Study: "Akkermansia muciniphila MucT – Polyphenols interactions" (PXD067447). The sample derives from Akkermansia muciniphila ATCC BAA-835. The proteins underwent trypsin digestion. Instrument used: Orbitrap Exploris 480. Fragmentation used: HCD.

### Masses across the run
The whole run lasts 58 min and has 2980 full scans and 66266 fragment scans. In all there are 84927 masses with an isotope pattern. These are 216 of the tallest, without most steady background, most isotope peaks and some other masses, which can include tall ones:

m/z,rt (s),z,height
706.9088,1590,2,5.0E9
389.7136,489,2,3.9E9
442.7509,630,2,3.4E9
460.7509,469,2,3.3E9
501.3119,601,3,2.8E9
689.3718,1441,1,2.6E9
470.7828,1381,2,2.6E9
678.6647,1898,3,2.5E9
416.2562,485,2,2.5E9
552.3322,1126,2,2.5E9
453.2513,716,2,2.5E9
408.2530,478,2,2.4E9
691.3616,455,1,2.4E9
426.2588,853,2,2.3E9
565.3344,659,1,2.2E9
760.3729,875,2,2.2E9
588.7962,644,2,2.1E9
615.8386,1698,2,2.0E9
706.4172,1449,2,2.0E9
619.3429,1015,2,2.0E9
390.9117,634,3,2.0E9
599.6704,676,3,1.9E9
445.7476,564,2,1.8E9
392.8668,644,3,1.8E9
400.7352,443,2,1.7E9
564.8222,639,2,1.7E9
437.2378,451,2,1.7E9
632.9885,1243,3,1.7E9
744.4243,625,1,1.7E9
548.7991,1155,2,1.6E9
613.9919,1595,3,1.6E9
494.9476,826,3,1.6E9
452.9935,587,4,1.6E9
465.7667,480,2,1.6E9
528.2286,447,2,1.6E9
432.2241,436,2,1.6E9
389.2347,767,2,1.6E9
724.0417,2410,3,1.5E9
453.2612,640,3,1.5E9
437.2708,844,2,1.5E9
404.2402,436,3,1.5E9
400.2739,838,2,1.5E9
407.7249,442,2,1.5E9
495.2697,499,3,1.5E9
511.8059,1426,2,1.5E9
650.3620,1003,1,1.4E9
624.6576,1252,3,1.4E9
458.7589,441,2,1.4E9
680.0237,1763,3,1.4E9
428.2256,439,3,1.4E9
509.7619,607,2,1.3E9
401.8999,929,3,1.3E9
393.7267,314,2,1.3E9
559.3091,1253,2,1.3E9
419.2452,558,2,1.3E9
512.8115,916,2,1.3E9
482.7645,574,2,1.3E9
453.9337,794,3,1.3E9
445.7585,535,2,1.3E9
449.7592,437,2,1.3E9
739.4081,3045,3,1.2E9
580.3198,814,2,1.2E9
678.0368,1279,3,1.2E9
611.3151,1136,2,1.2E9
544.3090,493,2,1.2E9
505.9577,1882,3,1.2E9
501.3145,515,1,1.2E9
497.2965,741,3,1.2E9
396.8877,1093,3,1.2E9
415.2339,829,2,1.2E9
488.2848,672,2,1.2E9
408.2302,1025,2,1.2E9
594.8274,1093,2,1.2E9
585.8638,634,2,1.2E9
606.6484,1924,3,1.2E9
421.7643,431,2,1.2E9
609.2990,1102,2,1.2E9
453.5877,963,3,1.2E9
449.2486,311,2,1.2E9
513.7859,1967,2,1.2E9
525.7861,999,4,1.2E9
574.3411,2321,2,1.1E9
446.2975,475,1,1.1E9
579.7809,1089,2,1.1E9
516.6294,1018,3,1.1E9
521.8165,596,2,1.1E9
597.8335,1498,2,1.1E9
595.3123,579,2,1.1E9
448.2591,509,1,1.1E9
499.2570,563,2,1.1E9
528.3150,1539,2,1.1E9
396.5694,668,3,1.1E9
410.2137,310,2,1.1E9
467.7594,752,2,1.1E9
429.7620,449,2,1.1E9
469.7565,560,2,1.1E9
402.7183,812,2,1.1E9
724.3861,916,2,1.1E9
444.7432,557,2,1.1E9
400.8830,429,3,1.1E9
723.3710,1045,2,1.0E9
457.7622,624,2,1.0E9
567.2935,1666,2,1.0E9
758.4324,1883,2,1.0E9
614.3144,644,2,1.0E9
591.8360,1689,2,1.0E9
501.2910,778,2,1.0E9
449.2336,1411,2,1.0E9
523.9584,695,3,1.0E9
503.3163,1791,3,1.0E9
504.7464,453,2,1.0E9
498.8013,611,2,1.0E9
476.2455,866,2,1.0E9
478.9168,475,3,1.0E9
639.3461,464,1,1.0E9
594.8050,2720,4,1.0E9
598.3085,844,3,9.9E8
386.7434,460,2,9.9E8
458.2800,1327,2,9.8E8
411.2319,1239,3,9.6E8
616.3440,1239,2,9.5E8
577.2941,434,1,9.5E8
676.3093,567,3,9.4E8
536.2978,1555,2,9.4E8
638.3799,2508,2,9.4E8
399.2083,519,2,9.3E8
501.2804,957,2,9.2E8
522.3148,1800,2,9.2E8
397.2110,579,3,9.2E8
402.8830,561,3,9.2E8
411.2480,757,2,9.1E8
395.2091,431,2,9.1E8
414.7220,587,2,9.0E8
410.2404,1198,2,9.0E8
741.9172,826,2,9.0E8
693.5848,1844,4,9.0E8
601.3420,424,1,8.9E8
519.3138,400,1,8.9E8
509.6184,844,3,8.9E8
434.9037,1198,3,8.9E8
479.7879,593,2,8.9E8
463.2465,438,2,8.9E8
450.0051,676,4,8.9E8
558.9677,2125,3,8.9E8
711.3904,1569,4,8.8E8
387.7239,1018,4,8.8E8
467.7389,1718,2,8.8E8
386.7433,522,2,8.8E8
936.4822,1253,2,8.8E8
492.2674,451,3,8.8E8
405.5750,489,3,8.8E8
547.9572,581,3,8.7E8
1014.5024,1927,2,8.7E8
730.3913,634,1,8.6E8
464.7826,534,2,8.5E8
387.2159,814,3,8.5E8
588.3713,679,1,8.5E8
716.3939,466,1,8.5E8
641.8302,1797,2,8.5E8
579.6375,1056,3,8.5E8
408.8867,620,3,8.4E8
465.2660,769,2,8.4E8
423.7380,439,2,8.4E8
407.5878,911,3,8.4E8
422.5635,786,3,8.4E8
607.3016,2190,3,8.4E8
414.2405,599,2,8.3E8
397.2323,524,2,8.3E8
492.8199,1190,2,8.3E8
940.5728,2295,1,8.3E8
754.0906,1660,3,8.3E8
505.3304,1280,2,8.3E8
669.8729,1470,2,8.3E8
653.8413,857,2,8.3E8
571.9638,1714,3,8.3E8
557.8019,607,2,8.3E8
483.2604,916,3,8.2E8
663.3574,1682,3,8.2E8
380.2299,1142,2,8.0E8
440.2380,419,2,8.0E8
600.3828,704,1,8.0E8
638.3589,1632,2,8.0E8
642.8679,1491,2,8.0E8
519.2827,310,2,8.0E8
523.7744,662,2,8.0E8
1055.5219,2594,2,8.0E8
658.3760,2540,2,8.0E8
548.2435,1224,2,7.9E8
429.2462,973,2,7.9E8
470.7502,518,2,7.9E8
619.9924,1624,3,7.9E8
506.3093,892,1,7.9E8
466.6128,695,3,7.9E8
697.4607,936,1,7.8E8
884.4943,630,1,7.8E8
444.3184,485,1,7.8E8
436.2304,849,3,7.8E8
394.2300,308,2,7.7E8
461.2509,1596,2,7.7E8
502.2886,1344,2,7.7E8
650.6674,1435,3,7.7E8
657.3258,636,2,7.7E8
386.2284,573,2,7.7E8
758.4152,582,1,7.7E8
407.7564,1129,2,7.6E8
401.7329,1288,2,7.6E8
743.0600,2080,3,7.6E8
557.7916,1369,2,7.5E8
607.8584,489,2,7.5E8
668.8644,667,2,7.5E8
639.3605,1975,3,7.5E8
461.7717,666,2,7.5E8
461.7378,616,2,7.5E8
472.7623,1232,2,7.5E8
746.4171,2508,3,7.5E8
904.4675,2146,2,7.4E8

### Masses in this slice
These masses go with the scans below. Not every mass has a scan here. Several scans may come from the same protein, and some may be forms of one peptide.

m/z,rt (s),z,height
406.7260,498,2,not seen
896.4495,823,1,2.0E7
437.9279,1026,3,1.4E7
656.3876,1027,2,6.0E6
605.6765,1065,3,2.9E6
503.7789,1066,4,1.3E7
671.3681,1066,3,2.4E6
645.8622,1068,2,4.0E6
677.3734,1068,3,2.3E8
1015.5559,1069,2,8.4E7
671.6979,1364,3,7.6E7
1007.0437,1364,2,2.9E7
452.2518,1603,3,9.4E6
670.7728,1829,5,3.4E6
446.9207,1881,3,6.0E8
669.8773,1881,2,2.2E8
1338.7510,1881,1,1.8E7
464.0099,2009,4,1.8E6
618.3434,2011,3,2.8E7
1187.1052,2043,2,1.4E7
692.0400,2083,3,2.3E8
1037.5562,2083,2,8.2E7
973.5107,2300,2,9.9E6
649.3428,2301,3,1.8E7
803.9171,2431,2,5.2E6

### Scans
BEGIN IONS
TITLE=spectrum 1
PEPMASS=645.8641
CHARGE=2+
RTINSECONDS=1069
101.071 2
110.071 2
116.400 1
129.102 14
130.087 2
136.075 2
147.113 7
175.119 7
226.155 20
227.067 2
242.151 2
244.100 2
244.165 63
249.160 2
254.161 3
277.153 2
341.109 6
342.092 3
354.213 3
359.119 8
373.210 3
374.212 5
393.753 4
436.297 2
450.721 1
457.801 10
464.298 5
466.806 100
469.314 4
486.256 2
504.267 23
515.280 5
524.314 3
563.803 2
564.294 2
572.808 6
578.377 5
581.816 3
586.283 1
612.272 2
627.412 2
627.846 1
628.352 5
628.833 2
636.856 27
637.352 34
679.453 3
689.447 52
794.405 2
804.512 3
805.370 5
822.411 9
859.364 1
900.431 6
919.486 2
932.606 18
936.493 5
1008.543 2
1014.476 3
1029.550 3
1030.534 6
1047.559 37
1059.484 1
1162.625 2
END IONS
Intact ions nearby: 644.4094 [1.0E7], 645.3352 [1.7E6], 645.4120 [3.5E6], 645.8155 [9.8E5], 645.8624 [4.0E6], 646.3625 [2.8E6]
Fragment annotation: 147.113 [y1], 244.165 [y2], 469.314 [y4], 679.453 [y6], 932.606 [y8], 466.806 [y8 2+], 524.314 [y9 2+], 359.119 [b3], 612.272 [b5], 822.411 [b7], 1047.559 [b9], 572.808 [b10 2+], 129.102 [y1-H2O], 130.087 [y1-NH3], 226.155 [y2-H2O], 227.067 [b2-NH3], 341.109 [b3-H2O], 342.092 [b3-NH3], 1029.550 [b9-H2O], 1030.534 [b9-NH3], 515.280 [b9-H2O 2+], 563.803 [b10-H2O 2+], 564.294 [b10-NH3 2+], 101.071 [a1], 636.856 [parent-H2O 2+], 637.352 [parent-NH3 2+], 254.161 [internal PR], 464.298 [internal PRPL], 689.447 [internal PRPLPK]
Candidate: QDDPRPLPKPK
Confidence: 99%
Protein: Uncharacterized protein (Amuc_1102, B2UR43)

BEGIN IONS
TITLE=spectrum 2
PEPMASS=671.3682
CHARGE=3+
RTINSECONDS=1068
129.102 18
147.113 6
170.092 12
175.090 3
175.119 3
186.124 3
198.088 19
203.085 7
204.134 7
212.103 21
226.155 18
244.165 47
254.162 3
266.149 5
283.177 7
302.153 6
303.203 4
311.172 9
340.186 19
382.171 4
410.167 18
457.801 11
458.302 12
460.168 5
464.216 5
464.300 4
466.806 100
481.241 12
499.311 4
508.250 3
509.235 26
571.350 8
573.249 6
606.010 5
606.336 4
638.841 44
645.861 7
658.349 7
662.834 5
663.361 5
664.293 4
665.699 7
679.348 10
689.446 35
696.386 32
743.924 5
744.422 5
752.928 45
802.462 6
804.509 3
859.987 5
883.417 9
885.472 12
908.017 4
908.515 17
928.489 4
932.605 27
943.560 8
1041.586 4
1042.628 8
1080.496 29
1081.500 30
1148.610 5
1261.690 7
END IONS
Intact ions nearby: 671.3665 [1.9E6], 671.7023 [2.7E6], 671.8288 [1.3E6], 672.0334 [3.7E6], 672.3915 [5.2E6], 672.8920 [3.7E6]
Fragment annotation: 147.113 [y1], 244.165 [y2], 932.605 [y8], 466.806 [y8 2+], 645.861 [y11 2+], 696.386 [y12 2+], 752.928 [y13 2+], 802.462 [y14 2+], 908.017 [y16 2+], 198.088 [b2], 508.250 [b5], 1080.496 [b10], 129.102 [y1-H2O], 226.155 [y2-H2O], 743.924 [y13-H2O 2+], 744.422 [y13-NH3 2+], 170.092 [a2], 665.699 [parent-NH3 3+], 212.103 [internal PN], 254.162 [internal PR], 311.172 [internal PNV], 460.168 [internal TQDD], 464.300 [internal PRPL], 689.446 [internal PRPLPK], 1081.500 [b10 isotope]
Candidate: QS[-18.0106]PNVLTQDDPRPLPKPK
Confidence: 35%
Protein: Uncharacterized protein (Amuc_1102, B2UR43), if the peptide is right

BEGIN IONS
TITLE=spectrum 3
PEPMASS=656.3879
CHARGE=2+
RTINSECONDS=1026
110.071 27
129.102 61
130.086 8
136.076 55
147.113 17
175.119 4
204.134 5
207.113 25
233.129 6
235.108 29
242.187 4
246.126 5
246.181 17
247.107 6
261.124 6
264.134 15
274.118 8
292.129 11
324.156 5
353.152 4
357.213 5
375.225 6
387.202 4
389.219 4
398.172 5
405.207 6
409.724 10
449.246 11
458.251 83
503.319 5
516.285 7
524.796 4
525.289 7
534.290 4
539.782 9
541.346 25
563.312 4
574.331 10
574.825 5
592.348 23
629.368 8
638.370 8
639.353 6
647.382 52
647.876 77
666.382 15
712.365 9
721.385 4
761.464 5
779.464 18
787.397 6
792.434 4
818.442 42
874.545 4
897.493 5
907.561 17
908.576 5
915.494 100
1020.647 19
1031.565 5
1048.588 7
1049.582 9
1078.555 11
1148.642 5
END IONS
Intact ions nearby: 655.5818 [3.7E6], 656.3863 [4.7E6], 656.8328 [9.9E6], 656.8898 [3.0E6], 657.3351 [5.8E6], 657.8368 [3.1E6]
Fragment annotation: 147.113 [y1], 246.181 [y2], 375.225 [y3], 503.319 [y4], 666.382 [y5], 779.464 [y6], 907.561 [y7], 1020.647 [y8], 292.129 [b2], 129.102 [y1-H2O], 130.086 [y1-NH3], 357.213 [y3-H2O], 274.118 [b2-H2O], 387.202 [b3-H2O], 516.285 [b4-NH3], 629.368 [b5-NH3], 792.434 [b6-NH3], 1048.588 [b8-H2O], 524.796 [b8-H2O 2+], 525.289 [b8-NH3 2+], 1148.642 [b9-NH3], 574.331 [b9-H2O 2+], 574.825 [b9-NH3 2+], 264.134 [a2], 647.382 [parent-H2O 2+], 647.876 [parent-NH3 2+], 242.187 [internal LK], 534.290 [internal LYKE], 136.076 [imm. Y]
Candidate: QYLKLYKEVK
Confidence: 99%
Protein: Uncharacterized protein (Amuc_1102, B2UR43)
Probable second peptide in the scan: AYYPPEPYKGK/2 at m/z 656.83, with 204.134 [y2], 235.108 [b2], 398.172 [b3], 592.348 [y5], 721.385 [y6], 818.442 [y7], 915.494 [y8], 1078.555 [y9]

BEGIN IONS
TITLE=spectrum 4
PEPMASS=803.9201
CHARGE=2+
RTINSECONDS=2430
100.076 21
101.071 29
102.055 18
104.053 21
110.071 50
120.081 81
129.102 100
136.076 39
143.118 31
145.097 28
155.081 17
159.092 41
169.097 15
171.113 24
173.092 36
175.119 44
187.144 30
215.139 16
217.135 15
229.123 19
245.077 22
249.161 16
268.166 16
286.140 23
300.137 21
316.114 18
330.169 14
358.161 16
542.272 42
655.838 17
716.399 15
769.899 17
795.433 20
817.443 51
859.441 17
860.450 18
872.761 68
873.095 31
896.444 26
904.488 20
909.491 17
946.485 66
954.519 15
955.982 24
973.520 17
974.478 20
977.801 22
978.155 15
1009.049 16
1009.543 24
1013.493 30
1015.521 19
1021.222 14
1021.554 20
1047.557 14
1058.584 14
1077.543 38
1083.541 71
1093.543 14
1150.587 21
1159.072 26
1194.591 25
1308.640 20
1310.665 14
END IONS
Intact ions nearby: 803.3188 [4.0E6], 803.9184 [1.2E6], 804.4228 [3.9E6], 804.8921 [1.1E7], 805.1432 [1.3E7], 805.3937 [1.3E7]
Fragment annotation: nothing assigned
Candidate: no reliable match

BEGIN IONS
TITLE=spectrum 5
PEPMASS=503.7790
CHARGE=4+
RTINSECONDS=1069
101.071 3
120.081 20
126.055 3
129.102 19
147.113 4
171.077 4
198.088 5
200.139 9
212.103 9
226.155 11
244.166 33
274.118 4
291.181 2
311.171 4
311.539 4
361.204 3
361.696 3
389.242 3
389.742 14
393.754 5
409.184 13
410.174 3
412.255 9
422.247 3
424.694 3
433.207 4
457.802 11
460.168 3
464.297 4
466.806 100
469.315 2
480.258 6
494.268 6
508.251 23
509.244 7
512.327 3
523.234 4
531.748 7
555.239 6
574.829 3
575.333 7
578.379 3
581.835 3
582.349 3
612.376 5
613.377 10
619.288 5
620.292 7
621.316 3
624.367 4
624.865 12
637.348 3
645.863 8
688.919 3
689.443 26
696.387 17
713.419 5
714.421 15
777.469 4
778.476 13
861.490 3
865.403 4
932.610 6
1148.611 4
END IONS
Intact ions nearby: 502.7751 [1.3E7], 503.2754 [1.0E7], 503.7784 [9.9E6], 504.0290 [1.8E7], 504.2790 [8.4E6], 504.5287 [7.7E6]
Fragment annotation: 147.113 [y1], 244.166 [y2], 469.315 [y4], 932.610 [y8], 466.806 [y8 2+], 311.539 [y8 3+], 581.835 [y10 2+], 645.863 [y11 2+], 696.387 [y12 2+], 198.088 [b2], 409.184 [b4], 508.251 [b5], 129.102 [y1-H2O], 226.155 [y2-H2O], 637.348 [y11-NH3 2+], 101.071 [a1], 480.258 [a5], 212.103 [internal PN], 311.171 [internal PNV], 460.168 [internal TQDD], 464.297 [internal PRPL], 689.443 [internal PRPLPK]
Candidate: QS[-18.0106]PNVLTQDDPRPLPKPK
Confidence: 45%
Next best: QSPNVLT[-18.0106]QDDPRPLPKPK, probability 20%
The peaks do not settle the modification site.
Protein: Uncharacterized protein (Amuc_1102, B2UR43), if the peptide is right

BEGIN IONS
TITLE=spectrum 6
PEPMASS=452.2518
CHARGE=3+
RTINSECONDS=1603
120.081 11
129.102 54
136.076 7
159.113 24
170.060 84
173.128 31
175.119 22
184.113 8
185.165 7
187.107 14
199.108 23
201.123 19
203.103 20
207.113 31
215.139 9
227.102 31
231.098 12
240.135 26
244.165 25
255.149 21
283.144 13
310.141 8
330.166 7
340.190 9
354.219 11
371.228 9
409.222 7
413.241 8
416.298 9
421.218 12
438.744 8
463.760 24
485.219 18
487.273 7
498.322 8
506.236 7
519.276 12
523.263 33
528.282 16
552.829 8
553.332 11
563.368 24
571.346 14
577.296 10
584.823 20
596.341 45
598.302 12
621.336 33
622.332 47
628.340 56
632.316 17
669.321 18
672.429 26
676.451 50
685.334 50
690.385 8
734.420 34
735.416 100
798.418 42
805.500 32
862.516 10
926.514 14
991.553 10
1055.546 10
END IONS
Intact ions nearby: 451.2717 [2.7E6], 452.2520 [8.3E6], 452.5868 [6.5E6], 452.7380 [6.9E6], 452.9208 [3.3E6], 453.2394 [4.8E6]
Fragment annotation: 175.119 [y1], 485.219 [y3], 598.302 [y4], 685.334 [y5], 798.418 [y6], 926.514 [y7], 463.760 [y7 2+], 1055.546 [y8], 528.282 [y8 2+], 584.823 [y9 2+], 628.340 [y10 2+], 187.107 [b2], 421.218 [y3-CH4SO], 621.336 [y5-CH4SO], 734.420 [y6-CH4SO], 862.516 [y7-CH4SO], 991.553 [y8-CH4SO], 519.276 [y8-H2O 2+], 596.341 [y10-CH4SO 2+], 159.113 [a2], 330.166 [internal SLE], 371.228 [internal LEK], 136.076 [imm. Y]
Candidate: VSLEKLSLYM[+15.9949]R
Confidence: 99%
Protein: Uncharacterized protein (Amuc_1102, B2UR43)

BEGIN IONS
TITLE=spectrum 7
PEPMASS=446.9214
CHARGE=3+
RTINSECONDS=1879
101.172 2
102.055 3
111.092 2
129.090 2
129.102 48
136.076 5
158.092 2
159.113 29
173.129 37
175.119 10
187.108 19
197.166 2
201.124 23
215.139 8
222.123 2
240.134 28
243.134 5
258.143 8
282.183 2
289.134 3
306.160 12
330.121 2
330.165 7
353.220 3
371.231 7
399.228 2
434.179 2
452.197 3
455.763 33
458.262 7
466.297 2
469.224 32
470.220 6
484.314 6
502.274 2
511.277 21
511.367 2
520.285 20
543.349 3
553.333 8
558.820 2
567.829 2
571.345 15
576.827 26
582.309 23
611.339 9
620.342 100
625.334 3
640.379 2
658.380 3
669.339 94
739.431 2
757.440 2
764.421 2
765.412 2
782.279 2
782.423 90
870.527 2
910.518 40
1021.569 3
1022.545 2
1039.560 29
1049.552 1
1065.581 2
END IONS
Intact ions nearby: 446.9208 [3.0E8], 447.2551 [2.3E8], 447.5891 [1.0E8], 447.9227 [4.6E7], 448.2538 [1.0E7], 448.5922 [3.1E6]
Against scan 6, the neutral mass is about 15.99 Da lighter. Shared peaks include scan 6's b2 and y1. Moved by the same mass: scan 6's y3 to 469.224, y4 to 582.309, y5 to 669.339, y6 to 782.423, y7 to 910.518.
Fragment annotation: 175.119 [y1], 306.160 [y2], 469.224 [y3], 582.309 [y4], 669.339 [y5], 782.423 [y6], 910.518 [y7], 455.763 [y7 2+], 1039.560 [y8], 520.285 [y8 2+], 576.827 [y9 2+], 620.342 [y10 2+], 187.108 [b2], 757.440 [b7], 870.527 [b8], 158.092 [y1-NH3], 289.134 [y2-NH3], 452.197 [y3-NH3], 511.277 [y8-H2O 2+], 611.339 [y10-H2O 2+], 282.183 [b3-H2O], 739.431 [b7-H2O], 159.113 [a2], 173.129 [internal SL-CO], 201.124 [internal SL], 215.139 [internal LE-CO], 240.134 [internal EK-H2O], 243.134 [internal LE], 258.143 [internal EK], 330.165 [internal SLE], 353.220 [internal LEK-H2O], 371.231 [internal LEK], 458.262 [internal SLEK], 484.314 [internal LEKL], 102.055 [imm. E], 136.076 [imm. Y]
Candidate: VSLEKLSLYMR
Confidence: 99%
Protein: Uncharacterized protein (Amuc_1102, B2UR43)

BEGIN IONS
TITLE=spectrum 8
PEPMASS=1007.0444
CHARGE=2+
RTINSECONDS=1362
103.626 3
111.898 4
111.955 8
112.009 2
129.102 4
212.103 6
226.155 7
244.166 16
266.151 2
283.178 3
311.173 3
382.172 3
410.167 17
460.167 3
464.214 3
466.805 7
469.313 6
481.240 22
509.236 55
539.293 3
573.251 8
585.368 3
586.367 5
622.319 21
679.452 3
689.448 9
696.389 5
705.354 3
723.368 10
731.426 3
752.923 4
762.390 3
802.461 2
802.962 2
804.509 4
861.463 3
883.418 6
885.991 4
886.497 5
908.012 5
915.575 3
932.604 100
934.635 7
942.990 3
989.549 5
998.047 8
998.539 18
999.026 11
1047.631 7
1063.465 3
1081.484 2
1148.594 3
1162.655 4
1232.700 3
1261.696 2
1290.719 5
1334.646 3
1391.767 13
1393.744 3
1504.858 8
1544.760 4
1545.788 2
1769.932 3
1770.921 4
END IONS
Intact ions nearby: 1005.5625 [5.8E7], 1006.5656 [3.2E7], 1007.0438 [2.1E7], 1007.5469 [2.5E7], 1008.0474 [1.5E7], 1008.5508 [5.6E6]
Compared with scan 1, this peptide measures about 722.36 Da heavier. Shared peaks include scan 1's y2, y4, y6 and y8. Shifted by that mass: scan 1's b3 to 1081.484 (b10 here), b5 to 1334.646 (b12 here), b7 to 1544.760 (b14 here), b9 to 1769.932 (b16 here).
Fragment annotation: 244.166 [y2], 469.313 [y4], 679.452 [y6], 932.604 [y8], 1047.631 [y9], 1162.655 [y10], 1290.719 [y11], 1391.767 [y12], 696.389 [y12 2+], 1504.858 [y13], 752.923 [y13 2+], 802.461 [y14 2+], 908.012 [y16 2+], 410.167 [b4], 509.236 [b5], 622.319 [b6], 723.368 [b7], 1081.484 [b10], 1334.646 [b12], 1544.760 [b14], 1769.932 [b16], 129.102 [y1-H2O], 226.155 [y2-H2O], 915.575 [y8-NH3], 705.354 [b7-H2O], 1063.465 [b10-H2O], 382.172 [a4], 481.240 [a5], 998.047 [parent-H2O 2+], 998.539 [parent-NH3 2+], 212.103 [internal PN], 311.173 [internal PNV], 460.167 [internal TQDD], 689.448 [internal PRPLPK], 802.962 [y14 2+ isotope], 1770.921 [b16 isotope]
Candidate: [-17.0265]-QSPNVLTQDDPRPLPKPK
Confidence: 99%
Protein: Uncharacterized protein (Amuc_1102, B2UR43)

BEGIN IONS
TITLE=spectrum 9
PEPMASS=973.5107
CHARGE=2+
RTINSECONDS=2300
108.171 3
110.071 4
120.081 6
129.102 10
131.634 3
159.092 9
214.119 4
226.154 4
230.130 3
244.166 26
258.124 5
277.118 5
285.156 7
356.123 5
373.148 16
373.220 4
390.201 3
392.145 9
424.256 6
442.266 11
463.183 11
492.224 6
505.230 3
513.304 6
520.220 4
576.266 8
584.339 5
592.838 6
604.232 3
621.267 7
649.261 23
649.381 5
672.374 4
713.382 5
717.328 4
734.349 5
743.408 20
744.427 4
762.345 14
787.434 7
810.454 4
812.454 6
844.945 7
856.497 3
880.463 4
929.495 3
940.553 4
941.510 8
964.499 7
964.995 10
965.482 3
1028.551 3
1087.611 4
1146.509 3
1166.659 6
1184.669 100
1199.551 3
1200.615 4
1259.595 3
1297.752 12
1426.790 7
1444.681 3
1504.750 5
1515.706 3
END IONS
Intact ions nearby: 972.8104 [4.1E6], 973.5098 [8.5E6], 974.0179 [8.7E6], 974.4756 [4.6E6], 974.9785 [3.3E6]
Fragment annotation: 244.166 [y2], 442.266 [y4], 513.304 [y5], 584.339 [y6], 713.382 [y7], 812.454 [y8], 940.553 [y9], 1087.611 [y10], 1184.669 [y11], 592.838 [y11 2+], 1297.752 [y12], 649.381 [y12 2+], 1426.790 [y13], 787.434 [y14 2+], 844.945 [y15 2+], 880.463 [y16 2+], 258.124 [b2], 373.148 [b3], 520.220 [b4], 649.261 [b5], 762.345 [b6], 1504.750 [b13], 129.102 [y1-H2O], 226.154 [y2-H2O], 424.256 [y4-H2O], 1166.659 [y11-H2O], 230.130 [a2], 492.224 [a4], 621.267 [a5], 734.349 [a6], 964.499 [parent-H2O 2+], 964.995 [parent-NH3 2+], 277.118 [internal FE], 373.220 [internal PFK], 390.201 [internal FEI], 392.145 [internal DFE], 463.183 [internal ADFE], 505.230 [internal DFEI], 672.374 [internal PFKVEA], 120.081 [imm. F], 159.092 [imm. W]
Candidate: WADFEIPFKVEAAPTPK
Confidence: 99%
Protein: Uncharacterized protein (Amuc_1102, B2UR43)

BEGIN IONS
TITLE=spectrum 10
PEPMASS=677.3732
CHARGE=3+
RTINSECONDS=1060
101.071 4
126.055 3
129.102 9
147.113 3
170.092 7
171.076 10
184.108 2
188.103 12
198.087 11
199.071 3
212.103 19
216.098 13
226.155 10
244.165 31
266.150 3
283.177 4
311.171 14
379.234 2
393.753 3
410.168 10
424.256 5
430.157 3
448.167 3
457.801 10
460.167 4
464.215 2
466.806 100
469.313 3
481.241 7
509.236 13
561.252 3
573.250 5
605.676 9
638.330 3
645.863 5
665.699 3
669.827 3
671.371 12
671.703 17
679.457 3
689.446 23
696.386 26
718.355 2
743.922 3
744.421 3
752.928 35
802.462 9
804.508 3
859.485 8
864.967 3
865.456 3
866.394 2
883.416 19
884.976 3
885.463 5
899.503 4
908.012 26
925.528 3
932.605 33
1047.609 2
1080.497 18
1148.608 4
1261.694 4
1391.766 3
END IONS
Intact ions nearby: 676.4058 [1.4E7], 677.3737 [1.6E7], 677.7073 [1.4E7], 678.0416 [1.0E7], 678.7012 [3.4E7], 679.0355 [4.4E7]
Compared with scan 8, this peptide measures about 17.02 Da heavier. Recurring here: that scan's y4, y6, y8, y12, y12 2+, y13 2+, y14 2+ and y16 2+.
Fragment annotation: 147.113 [y1], 244.165 [y2], 469.313 [y4], 679.457 [y6], 932.605 [y8], 466.806 [y8 2+], 645.863 [y11 2+], 1391.766 [y12], 696.386 [y12 2+], 752.928 [y13 2+], 802.462 [y14 2+], 859.485 [y15 2+], 908.012 [y16 2+], 605.676 [y16 3+], 216.098 [b2], 129.102 [y1-H2O], 226.155 [y2-H2O], 743.922 [y13-H2O 2+], 744.421 [y13-NH3 2+], 899.503 [y16-NH3 2+], 198.087 [b2-H2O], 199.071 [b2-NH3], 410.168 [b4-NH3], 509.236 [b5-NH3], 1080.497 [b10-H2O], 884.976 [b16-H2O 2+], 885.463 [b16-NH3 2+], 101.071 [a1], 188.103 [a2], 671.371 [parent-H2O 3+], 671.703 [parent-NH3 3+], 184.108 [internal PN-CO], 212.103 [internal PN], 311.171 [internal PNV], 424.256 [internal PNVL], 460.167 [internal TQDD], 689.446 [internal PRPLPK]
Candidate: QSPNVLTQDDPRPLPKPK
Confidence: 99%
Protein: Uncharacterized protein (Amuc_1102, B2UR43)

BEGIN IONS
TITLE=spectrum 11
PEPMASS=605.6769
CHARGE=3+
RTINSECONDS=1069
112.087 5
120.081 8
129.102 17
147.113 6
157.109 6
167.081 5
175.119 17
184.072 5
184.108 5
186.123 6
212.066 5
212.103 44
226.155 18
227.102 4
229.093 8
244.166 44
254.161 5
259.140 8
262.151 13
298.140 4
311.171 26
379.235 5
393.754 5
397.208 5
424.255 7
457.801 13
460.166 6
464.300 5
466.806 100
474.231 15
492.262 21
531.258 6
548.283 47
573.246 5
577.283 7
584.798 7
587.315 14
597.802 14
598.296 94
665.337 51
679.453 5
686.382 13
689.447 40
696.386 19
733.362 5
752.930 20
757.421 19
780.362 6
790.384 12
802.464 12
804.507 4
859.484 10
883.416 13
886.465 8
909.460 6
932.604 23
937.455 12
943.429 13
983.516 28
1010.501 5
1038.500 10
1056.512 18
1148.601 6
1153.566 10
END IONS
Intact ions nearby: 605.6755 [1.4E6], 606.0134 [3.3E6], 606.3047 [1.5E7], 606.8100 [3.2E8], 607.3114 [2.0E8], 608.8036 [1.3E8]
Relative to scan 10, the neutral mass is about 215.09 Da lighter. Shared peaks include that scan's y2, y6, y8, y8 2+, y12 2+, y13 2+, y14 2+ and y15 2+.
Fragment annotation: 147.113 [y1], 244.166 [y2], 679.453 [y6], 932.604 [y8], 466.806 [y8 2+], 696.386 [y12 2+], 752.930 [y13 2+], 802.464 [y14 2+], 859.484 [y15 2+], 212.103 [b2], 311.171 [b3], 424.255 [b4], 883.416 [b8], 129.102 [y1-H2O], 226.155 [y2-H2O], 184.108 [a2], 460.166 [internal TQDD], 464.300 [internal PRPL], 689.447 [internal PRPLPK], 112.087 [imm. R-NH3]
Candidate: PNVLTQDDPRPLPKPK
Confidence: 99%
Protein: Uncharacterized protein (Amuc_1102, B2UR43)

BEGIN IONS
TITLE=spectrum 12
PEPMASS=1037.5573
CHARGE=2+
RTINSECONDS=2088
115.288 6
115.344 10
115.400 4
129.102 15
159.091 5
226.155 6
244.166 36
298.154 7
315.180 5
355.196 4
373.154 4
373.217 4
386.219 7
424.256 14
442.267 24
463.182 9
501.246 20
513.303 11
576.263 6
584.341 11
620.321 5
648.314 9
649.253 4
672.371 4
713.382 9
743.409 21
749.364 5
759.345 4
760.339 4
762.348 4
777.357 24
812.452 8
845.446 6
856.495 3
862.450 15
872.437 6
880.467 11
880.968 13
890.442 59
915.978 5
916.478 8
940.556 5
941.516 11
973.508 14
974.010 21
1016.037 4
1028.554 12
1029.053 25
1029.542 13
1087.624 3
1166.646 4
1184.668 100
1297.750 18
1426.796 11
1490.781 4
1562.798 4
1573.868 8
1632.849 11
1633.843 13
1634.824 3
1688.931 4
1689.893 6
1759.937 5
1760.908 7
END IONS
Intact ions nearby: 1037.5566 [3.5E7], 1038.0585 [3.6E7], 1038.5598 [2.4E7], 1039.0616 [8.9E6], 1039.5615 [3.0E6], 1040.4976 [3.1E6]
Relative to scan 9, the neutral mass is about 128.09 Da heavier. Recurring here: scan 9's y7, y8, y9, y10, y11, y12, y13 and y16 2+. Shifted by that mass: scan 9's b2 to 386.219 (b3 here), b3 to 501.246 (b4 here), b4 to 648.314 (b5 here), b5 to 777.357 (b6 here), b6 to 890.442 (b7 here).
Fragment annotation: 244.166 [y2], 442.267 [y4], 513.303 [y5], 584.341 [y6], 713.382 [y7], 812.452 [y8], 940.556 [y9], 1087.624 [y10], 1184.668 [y11], 1297.750 [y12], 1426.796 [y13], 1573.868 [y14], 1759.937 [y16], 880.467 [y16 2+], 973.508 [y17 2+], 315.180 [b2], 386.219 [b3], 501.246 [b4], 648.314 [b5], 777.357 [b6], 890.442 [b7], 1490.781 [b12], 1632.849 [b14], 915.978 [b16 2+], 129.102 [y1-H2O], 226.155 [y2-H2O], 424.256 [y4-H2O], 298.154 [b2-NH3], 759.345 [b6-H2O], 872.437 [b7-H2O], 620.321 [a5], 749.364 [a6], 862.450 [a7], 1028.554 [parent-H2O 2+], 373.154 [internal WAD], 463.182 [internal ADFE], 672.371 [internal PFKVEA], 159.091 [imm. W], 880.968 [y16 2+ isotope], 916.478 [b16 2+ isotope], 974.010 [y17 2+ isotope], 1029.053 [parent-H2O 2+ isotope], 1633.843 [b14 isotope]
Candidate: KWADFEIPFKVEAAPTPK
Confidence: 99%
Protein: Uncharacterized protein (Amuc_1102, B2UR43)

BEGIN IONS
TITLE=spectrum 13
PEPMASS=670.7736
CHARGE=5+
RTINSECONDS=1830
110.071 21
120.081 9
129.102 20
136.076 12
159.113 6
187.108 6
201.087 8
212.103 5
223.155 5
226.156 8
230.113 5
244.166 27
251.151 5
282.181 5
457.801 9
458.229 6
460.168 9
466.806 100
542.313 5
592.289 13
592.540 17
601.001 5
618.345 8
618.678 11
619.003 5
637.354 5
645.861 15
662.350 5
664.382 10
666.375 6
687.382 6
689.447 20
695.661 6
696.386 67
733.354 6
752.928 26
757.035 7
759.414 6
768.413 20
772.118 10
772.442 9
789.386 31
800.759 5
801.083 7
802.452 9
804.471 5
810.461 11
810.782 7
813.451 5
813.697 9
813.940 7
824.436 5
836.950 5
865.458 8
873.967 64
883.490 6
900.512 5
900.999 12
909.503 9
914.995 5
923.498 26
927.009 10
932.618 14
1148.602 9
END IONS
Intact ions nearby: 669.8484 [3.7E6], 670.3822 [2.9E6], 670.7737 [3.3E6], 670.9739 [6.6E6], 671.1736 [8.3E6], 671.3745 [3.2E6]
Relative to scan 10, the neutral mass is about 1319.73 Da heavier. The peaks in common include scan 10's y2, y8 2+, y11 2+, y12 2+ and y13 2+.
Fragment annotation: 244.166 [y2], 466.806 [y8 2+], 645.861 [y11 2+], 696.386 [y12 2+], 752.928 [y13 2+], 187.108 [b2], 768.413 [b13 2+], 873.967 [b15 2+], 923.498 [b16 2+], 687.382 [b18 3+], 129.102 [y1-H2O], 226.156 [y2-H2O], 637.354 [y11-NH3 2+], 282.181 [b3-H2O], 759.414 [b13-H2O 2+], 865.458 [b15-NH3 2+], 914.995 [b16-NH3 2+], 159.113 [a2], 212.103 [internal PN], 230.113 [internal TQ], 460.168 [internal TQDD], 689.447 [internal PRPLPK], 136.076 [imm. Y]
Candidate: VSLEKLSLYMRQSPNVLTQDDPRPLPKPK
Confidence: 90%
Protein: Uncharacterized protein (Amuc_1102, B2UR43)

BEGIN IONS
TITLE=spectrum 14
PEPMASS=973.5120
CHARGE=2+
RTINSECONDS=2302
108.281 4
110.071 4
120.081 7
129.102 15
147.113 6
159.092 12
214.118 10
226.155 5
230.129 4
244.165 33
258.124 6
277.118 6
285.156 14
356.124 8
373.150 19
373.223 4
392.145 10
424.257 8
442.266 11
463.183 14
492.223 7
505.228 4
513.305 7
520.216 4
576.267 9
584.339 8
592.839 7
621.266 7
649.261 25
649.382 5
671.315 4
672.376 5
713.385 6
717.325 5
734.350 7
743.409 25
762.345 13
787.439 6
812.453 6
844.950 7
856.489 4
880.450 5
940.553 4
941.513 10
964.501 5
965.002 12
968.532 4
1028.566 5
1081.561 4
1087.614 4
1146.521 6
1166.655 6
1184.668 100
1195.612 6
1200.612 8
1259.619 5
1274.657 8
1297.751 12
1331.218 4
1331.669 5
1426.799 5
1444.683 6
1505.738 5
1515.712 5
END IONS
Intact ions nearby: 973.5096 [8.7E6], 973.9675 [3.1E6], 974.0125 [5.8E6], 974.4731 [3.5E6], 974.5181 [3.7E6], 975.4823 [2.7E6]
The same precursor as scan 9 and at about the same time. Shared peaks include scan 9's y10, y11, y11 2+, y12, y12 2+, y13, y14 2+ and y15 2+.
Fragment annotation: 147.113 [y1], 244.165 [y2], 442.266 [y4], 513.305 [y5], 584.339 [y6], 713.385 [y7], 812.453 [y8], 940.553 [y9], 1087.614 [y10], 1184.668 [y11], 592.839 [y11 2+], 1297.751 [y12], 649.382 [y12 2+], 1426.799 [y13], 787.439 [y14 2+], 844.950 [y15 2+], 258.124 [b2], 373.150 [b3], 520.216 [b4], 649.261 [b5], 762.345 [b6], 129.102 [y1-H2O], 226.155 [y2-H2O], 424.257 [y4-H2O], 1166.655 [y11-H2O], 230.129 [a2], 492.223 [a4], 621.266 [a5], 734.350 [a6], 964.501 [parent-H2O 2+], 965.002 [parent-NH3 2+], 277.118 [internal FE], 373.223 [internal PFK], 392.145 [internal DFE], 463.183 [internal ADFE], 505.228 [internal DFEI], 672.376 [internal PFKVEA], 120.081 [imm. F], 159.092 [imm. W]
Candidate: WADFEIPFKVEAAPTPK
Confidence: 99%
Protein: Uncharacterized protein (Amuc_1102, B2UR43)

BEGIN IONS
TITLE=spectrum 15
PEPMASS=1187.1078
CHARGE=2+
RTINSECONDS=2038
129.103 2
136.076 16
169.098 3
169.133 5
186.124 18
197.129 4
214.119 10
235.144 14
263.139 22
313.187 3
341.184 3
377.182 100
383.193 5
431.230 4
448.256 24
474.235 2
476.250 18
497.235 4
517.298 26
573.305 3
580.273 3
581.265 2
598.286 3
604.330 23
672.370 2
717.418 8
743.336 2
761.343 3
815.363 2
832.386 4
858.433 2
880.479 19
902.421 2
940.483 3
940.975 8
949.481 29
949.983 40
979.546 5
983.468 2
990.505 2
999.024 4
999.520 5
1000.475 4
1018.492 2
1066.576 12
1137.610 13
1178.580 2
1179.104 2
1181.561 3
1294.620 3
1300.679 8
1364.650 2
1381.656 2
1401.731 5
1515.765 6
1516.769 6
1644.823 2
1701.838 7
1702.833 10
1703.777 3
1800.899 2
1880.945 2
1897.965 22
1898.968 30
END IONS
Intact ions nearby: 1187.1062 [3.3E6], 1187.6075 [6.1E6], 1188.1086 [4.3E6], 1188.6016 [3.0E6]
Fragment annotation: 517.298 [y5], 604.330 [y6], 717.418 [y7], 880.479 [y8], 979.546 [y9], 1066.576 [y10], 1137.610 [y11], 1300.679 [y12], 1401.731 [y13], 1515.765 [y14], 1644.823 [y15], 1701.838 [y16], 1800.899 [y17], 1897.965 [y18], 949.481 [y18 2+], 999.024 [y19 2+], 263.139 [b2], 377.182 [b3], 476.250 [b4], 573.305 [b5], 672.370 [b6], 858.433 [b8], 129.103 [y1-H2O], 1880.945 [y18-NH3], 940.483 [y18-H2O 2+], 940.975 [y18-NH3 2+], 990.505 [y19-NH3 2+], 235.144 [a2], 448.256 [a4], 1178.580 [parent-NH3 2+], 169.133 [internal VP-CO], 186.124 [internal VN-CO], 197.129 [internal VP], 214.119 [internal VN], 313.187 [internal VNV], 383.193 [internal PVGE], 497.235 [internal PVGEN], 598.286 [internal PVGENT], 136.076 [imm. Y], 949.983 [y18 2+ isotope], 999.520 [y19 2+ isotope], 1516.769 [y14 isotope], 1702.833 [y16 isotope], 1898.968 [y18 isotope]
Candidate: YVNVPVGENTYASVYLSPSSVK
Confidence: 99%
Protein: Uncharacterized protein (Amuc_1102, B2UR43)

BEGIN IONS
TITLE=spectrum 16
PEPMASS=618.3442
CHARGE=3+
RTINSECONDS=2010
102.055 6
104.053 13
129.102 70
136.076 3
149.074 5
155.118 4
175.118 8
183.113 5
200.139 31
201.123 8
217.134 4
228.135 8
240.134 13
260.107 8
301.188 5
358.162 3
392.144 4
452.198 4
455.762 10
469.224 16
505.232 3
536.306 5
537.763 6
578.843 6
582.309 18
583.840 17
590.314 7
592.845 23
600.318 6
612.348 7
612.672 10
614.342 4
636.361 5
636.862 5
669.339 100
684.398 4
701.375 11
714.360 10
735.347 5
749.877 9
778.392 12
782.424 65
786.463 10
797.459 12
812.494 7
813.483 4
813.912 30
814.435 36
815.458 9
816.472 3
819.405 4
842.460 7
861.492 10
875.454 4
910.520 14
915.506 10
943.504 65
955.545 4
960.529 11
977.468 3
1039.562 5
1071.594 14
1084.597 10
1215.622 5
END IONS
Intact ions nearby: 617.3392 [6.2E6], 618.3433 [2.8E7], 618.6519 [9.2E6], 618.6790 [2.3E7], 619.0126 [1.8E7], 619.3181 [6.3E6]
Against scan 7, the neutral mass is about 514.27 Da heavier. The peaks in common include that scan's y1, y3, y4, y5, y6, y7, y7 2+ and y8. Shifted by that mass: that scan's b2 to 701.375 (b6 here).
Fragment annotation: 175.118 [y1], 469.224 [y3], 582.309 [y4], 669.339 [y5], 782.424 [y6], 910.520 [y7], 455.762 [y7 2+], 1039.562 [y8], 797.459 [y13 2+], 861.492 [y14 2+], 260.107 [b2], 614.342 [b5], 701.375 [b6], 943.504 [b8], 1071.594 [b9], 536.306 [b9 2+], 592.845 [b10 2+], 636.361 [b11 2+], 452.198 [y3-NH3], 583.840 [b10-H2O 2+], 915.506 [a8], 612.672 [parent-NH3 3+], 183.113 [internal SL-H2O], 201.123 [internal SL], 102.055 [imm. E], 104.053 [imm. M], 136.076 [imm. Y], 636.862 [b11 2+ isotope]
Candidate: MQVRVSLEKLSLYMR
Confidence: 99%
Protein: Uncharacterized protein (Amuc_1102, B2UR43)
Probable second peptide in the scan: NIAGPWMELKNPCVGPK/3 at m/z 618.65, with 228.135 [b2], 301.188 [y3], 600.318 [y6], 714.360 [y7], 842.460 [y8], 955.545 [y9], 1215.622 [y11]

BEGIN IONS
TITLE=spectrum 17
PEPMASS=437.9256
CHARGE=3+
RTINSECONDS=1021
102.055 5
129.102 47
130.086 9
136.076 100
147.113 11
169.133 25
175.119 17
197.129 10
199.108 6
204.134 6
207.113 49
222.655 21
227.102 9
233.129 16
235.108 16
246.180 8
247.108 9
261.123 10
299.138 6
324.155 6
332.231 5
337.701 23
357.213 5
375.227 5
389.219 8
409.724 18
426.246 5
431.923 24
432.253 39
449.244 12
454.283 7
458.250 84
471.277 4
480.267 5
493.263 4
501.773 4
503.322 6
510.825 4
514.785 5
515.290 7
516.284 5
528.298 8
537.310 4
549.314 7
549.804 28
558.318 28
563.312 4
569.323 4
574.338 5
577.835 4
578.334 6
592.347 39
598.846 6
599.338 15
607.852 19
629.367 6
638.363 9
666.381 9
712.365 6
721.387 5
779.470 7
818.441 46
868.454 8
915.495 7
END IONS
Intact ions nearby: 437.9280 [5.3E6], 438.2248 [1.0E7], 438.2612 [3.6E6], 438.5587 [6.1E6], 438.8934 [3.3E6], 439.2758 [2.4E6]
Same neutral mass as scan 3, at another charge and at about the same time. Shared peaks include scan 3's y1, y2, y3, y4, y5 and y6.
Fragment annotation: 147.113 [y1], 246.180 [y2], 375.227 [y3], 503.322 [y4], 666.381 [y5], 779.470 [y6], 454.283 [y7 2+], 510.825 [y8 2+], 592.347 [y9 2+], 129.102 [y1-H2O], 130.086 [y1-NH3], 357.213 [y3-H2O], 515.290 [b4-H2O], 516.284 [b4-NH3], 629.367 [b5-NH3], 574.338 [b9-H2O 2+], 431.923 [parent-H2O 3+], 432.253 [parent-NH3 3+], 102.055 [imm. E], 136.076 [imm. Y]
Candidate: QYLKLYKEVK
Confidence: 90%
Protein: Uncharacterized protein (Amuc_1102, B2UR43)
Probable second peptide in the scan: AYYPPEPYKGK/3 at m/z 438.22, with 204.134 [y2], 235.108 [b2], 332.231 [y3], 721.387 [y6], 818.441 [y7], 915.495 [y8]

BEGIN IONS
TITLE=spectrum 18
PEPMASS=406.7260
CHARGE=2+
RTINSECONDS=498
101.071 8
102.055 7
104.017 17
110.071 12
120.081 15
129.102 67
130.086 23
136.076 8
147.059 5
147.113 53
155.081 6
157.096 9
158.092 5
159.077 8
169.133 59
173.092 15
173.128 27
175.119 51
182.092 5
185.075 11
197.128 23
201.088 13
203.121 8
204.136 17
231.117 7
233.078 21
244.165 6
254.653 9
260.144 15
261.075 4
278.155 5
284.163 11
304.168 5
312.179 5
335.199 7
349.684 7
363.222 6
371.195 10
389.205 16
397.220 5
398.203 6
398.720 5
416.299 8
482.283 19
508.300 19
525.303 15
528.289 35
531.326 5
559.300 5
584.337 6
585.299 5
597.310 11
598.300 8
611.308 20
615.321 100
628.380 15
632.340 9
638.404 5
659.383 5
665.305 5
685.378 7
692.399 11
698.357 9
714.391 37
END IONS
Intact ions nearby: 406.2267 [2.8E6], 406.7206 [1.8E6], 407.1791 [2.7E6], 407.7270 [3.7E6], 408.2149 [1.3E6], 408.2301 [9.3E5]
Fragment annotation: 147.113 [y1], 244.165 [y2], 584.337 [y6], 371.195 [b4], 129.102 [y1-H2O], 130.086 [y1-NH3], 284.163 [y6-NH3 2+], 102.055 [imm. E]
Candidate: VEAAPTPK
Confidence: 40%
Protein: Uncharacterized protein (Amuc_1102, B2UR43), if the peptide is right

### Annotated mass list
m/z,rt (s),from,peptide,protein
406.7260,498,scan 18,VEAAPTPK (only a guess),"Uncharacterized protein (B2UR43), if the peptide is right"
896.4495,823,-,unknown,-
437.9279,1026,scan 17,QYLKLYKEVK,Uncharacterized protein (B2UR43)
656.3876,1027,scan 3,QYLKLYKEVK,Uncharacterized protein (B2UR43)
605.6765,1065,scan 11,PNVLTQDDPRPLPKPK,Uncharacterized protein (B2UR43)
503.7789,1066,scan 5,QS[-18.0106]PNVLTQDDPRPLPKPK (only a guess),"Uncharacterized protein (B2UR43), if the peptide is right"
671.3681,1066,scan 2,QS[-18.0106]PNVLTQDDPRPLPKPK (only a guess),"Uncharacterized protein (B2UR43), if the peptide is right"
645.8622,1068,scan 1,QDDPRPLPKPK,Uncharacterized protein (B2UR43)
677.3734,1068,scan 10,QSPNVLTQDDPRPLPKPK,Uncharacterized protein (B2UR43)
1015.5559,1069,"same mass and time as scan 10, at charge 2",QSPNVLTQDDPRPLPKPK,Uncharacterized protein (B2UR43)
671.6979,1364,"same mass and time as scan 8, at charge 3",[-17.0265]-QSPNVLTQDDPRPLPKPK,Uncharacterized protein (B2UR43)
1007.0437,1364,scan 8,[-17.0265]-QSPNVLTQDDPRPLPKPK,Uncharacterized protein (B2UR43)
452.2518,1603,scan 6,VSLEKLSLYM[+15.9949]R,Uncharacterized protein (B2UR43)
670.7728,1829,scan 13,VSLEKLSLYMRQSPNVLTQDDPRPLPKPK,Uncharacterized protein (B2UR43)
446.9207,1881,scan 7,VSLEKLSLYMR,Uncharacterized protein (B2UR43)
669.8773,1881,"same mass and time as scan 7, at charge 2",VSLEKLSLYMR,Uncharacterized protein (B2UR43)
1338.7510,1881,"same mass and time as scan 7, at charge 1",VSLEKLSLYMR,Uncharacterized protein (B2UR43)
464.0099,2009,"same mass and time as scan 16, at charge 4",MQVRVSLEKLSLYMR,Uncharacterized protein (B2UR43)
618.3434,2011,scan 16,MQVRVSLEKLSLYMR,Uncharacterized protein (B2UR43)
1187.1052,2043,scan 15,YVNVPVGENTYASVYLSPSSVK,Uncharacterized protein (B2UR43)
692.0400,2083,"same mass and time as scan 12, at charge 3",KWADFEIPFKVEAAPTPK,Uncharacterized protein (B2UR43)
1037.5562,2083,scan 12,KWADFEIPFKVEAAPTPK,Uncharacterized protein (B2UR43)
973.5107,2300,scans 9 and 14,WADFEIPFKVEAAPTPK,Uncharacterized protein (B2UR43)
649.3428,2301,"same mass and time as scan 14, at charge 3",WADFEIPFKVEAAPTPK,Uncharacterized protein (B2UR43)
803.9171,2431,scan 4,unknown,-

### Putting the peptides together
- Scans 1, 3, 6, 7, 8, 9, 10, 11, 12, 13, 14, 15, 16 and 17: 10 peptides of Uncharacterized protein (Amuc_1102, B2UR43). These scans cover residues 31-81 and 104-135 of its 238 residues. Scans 2, 5 and 18 may belong here too.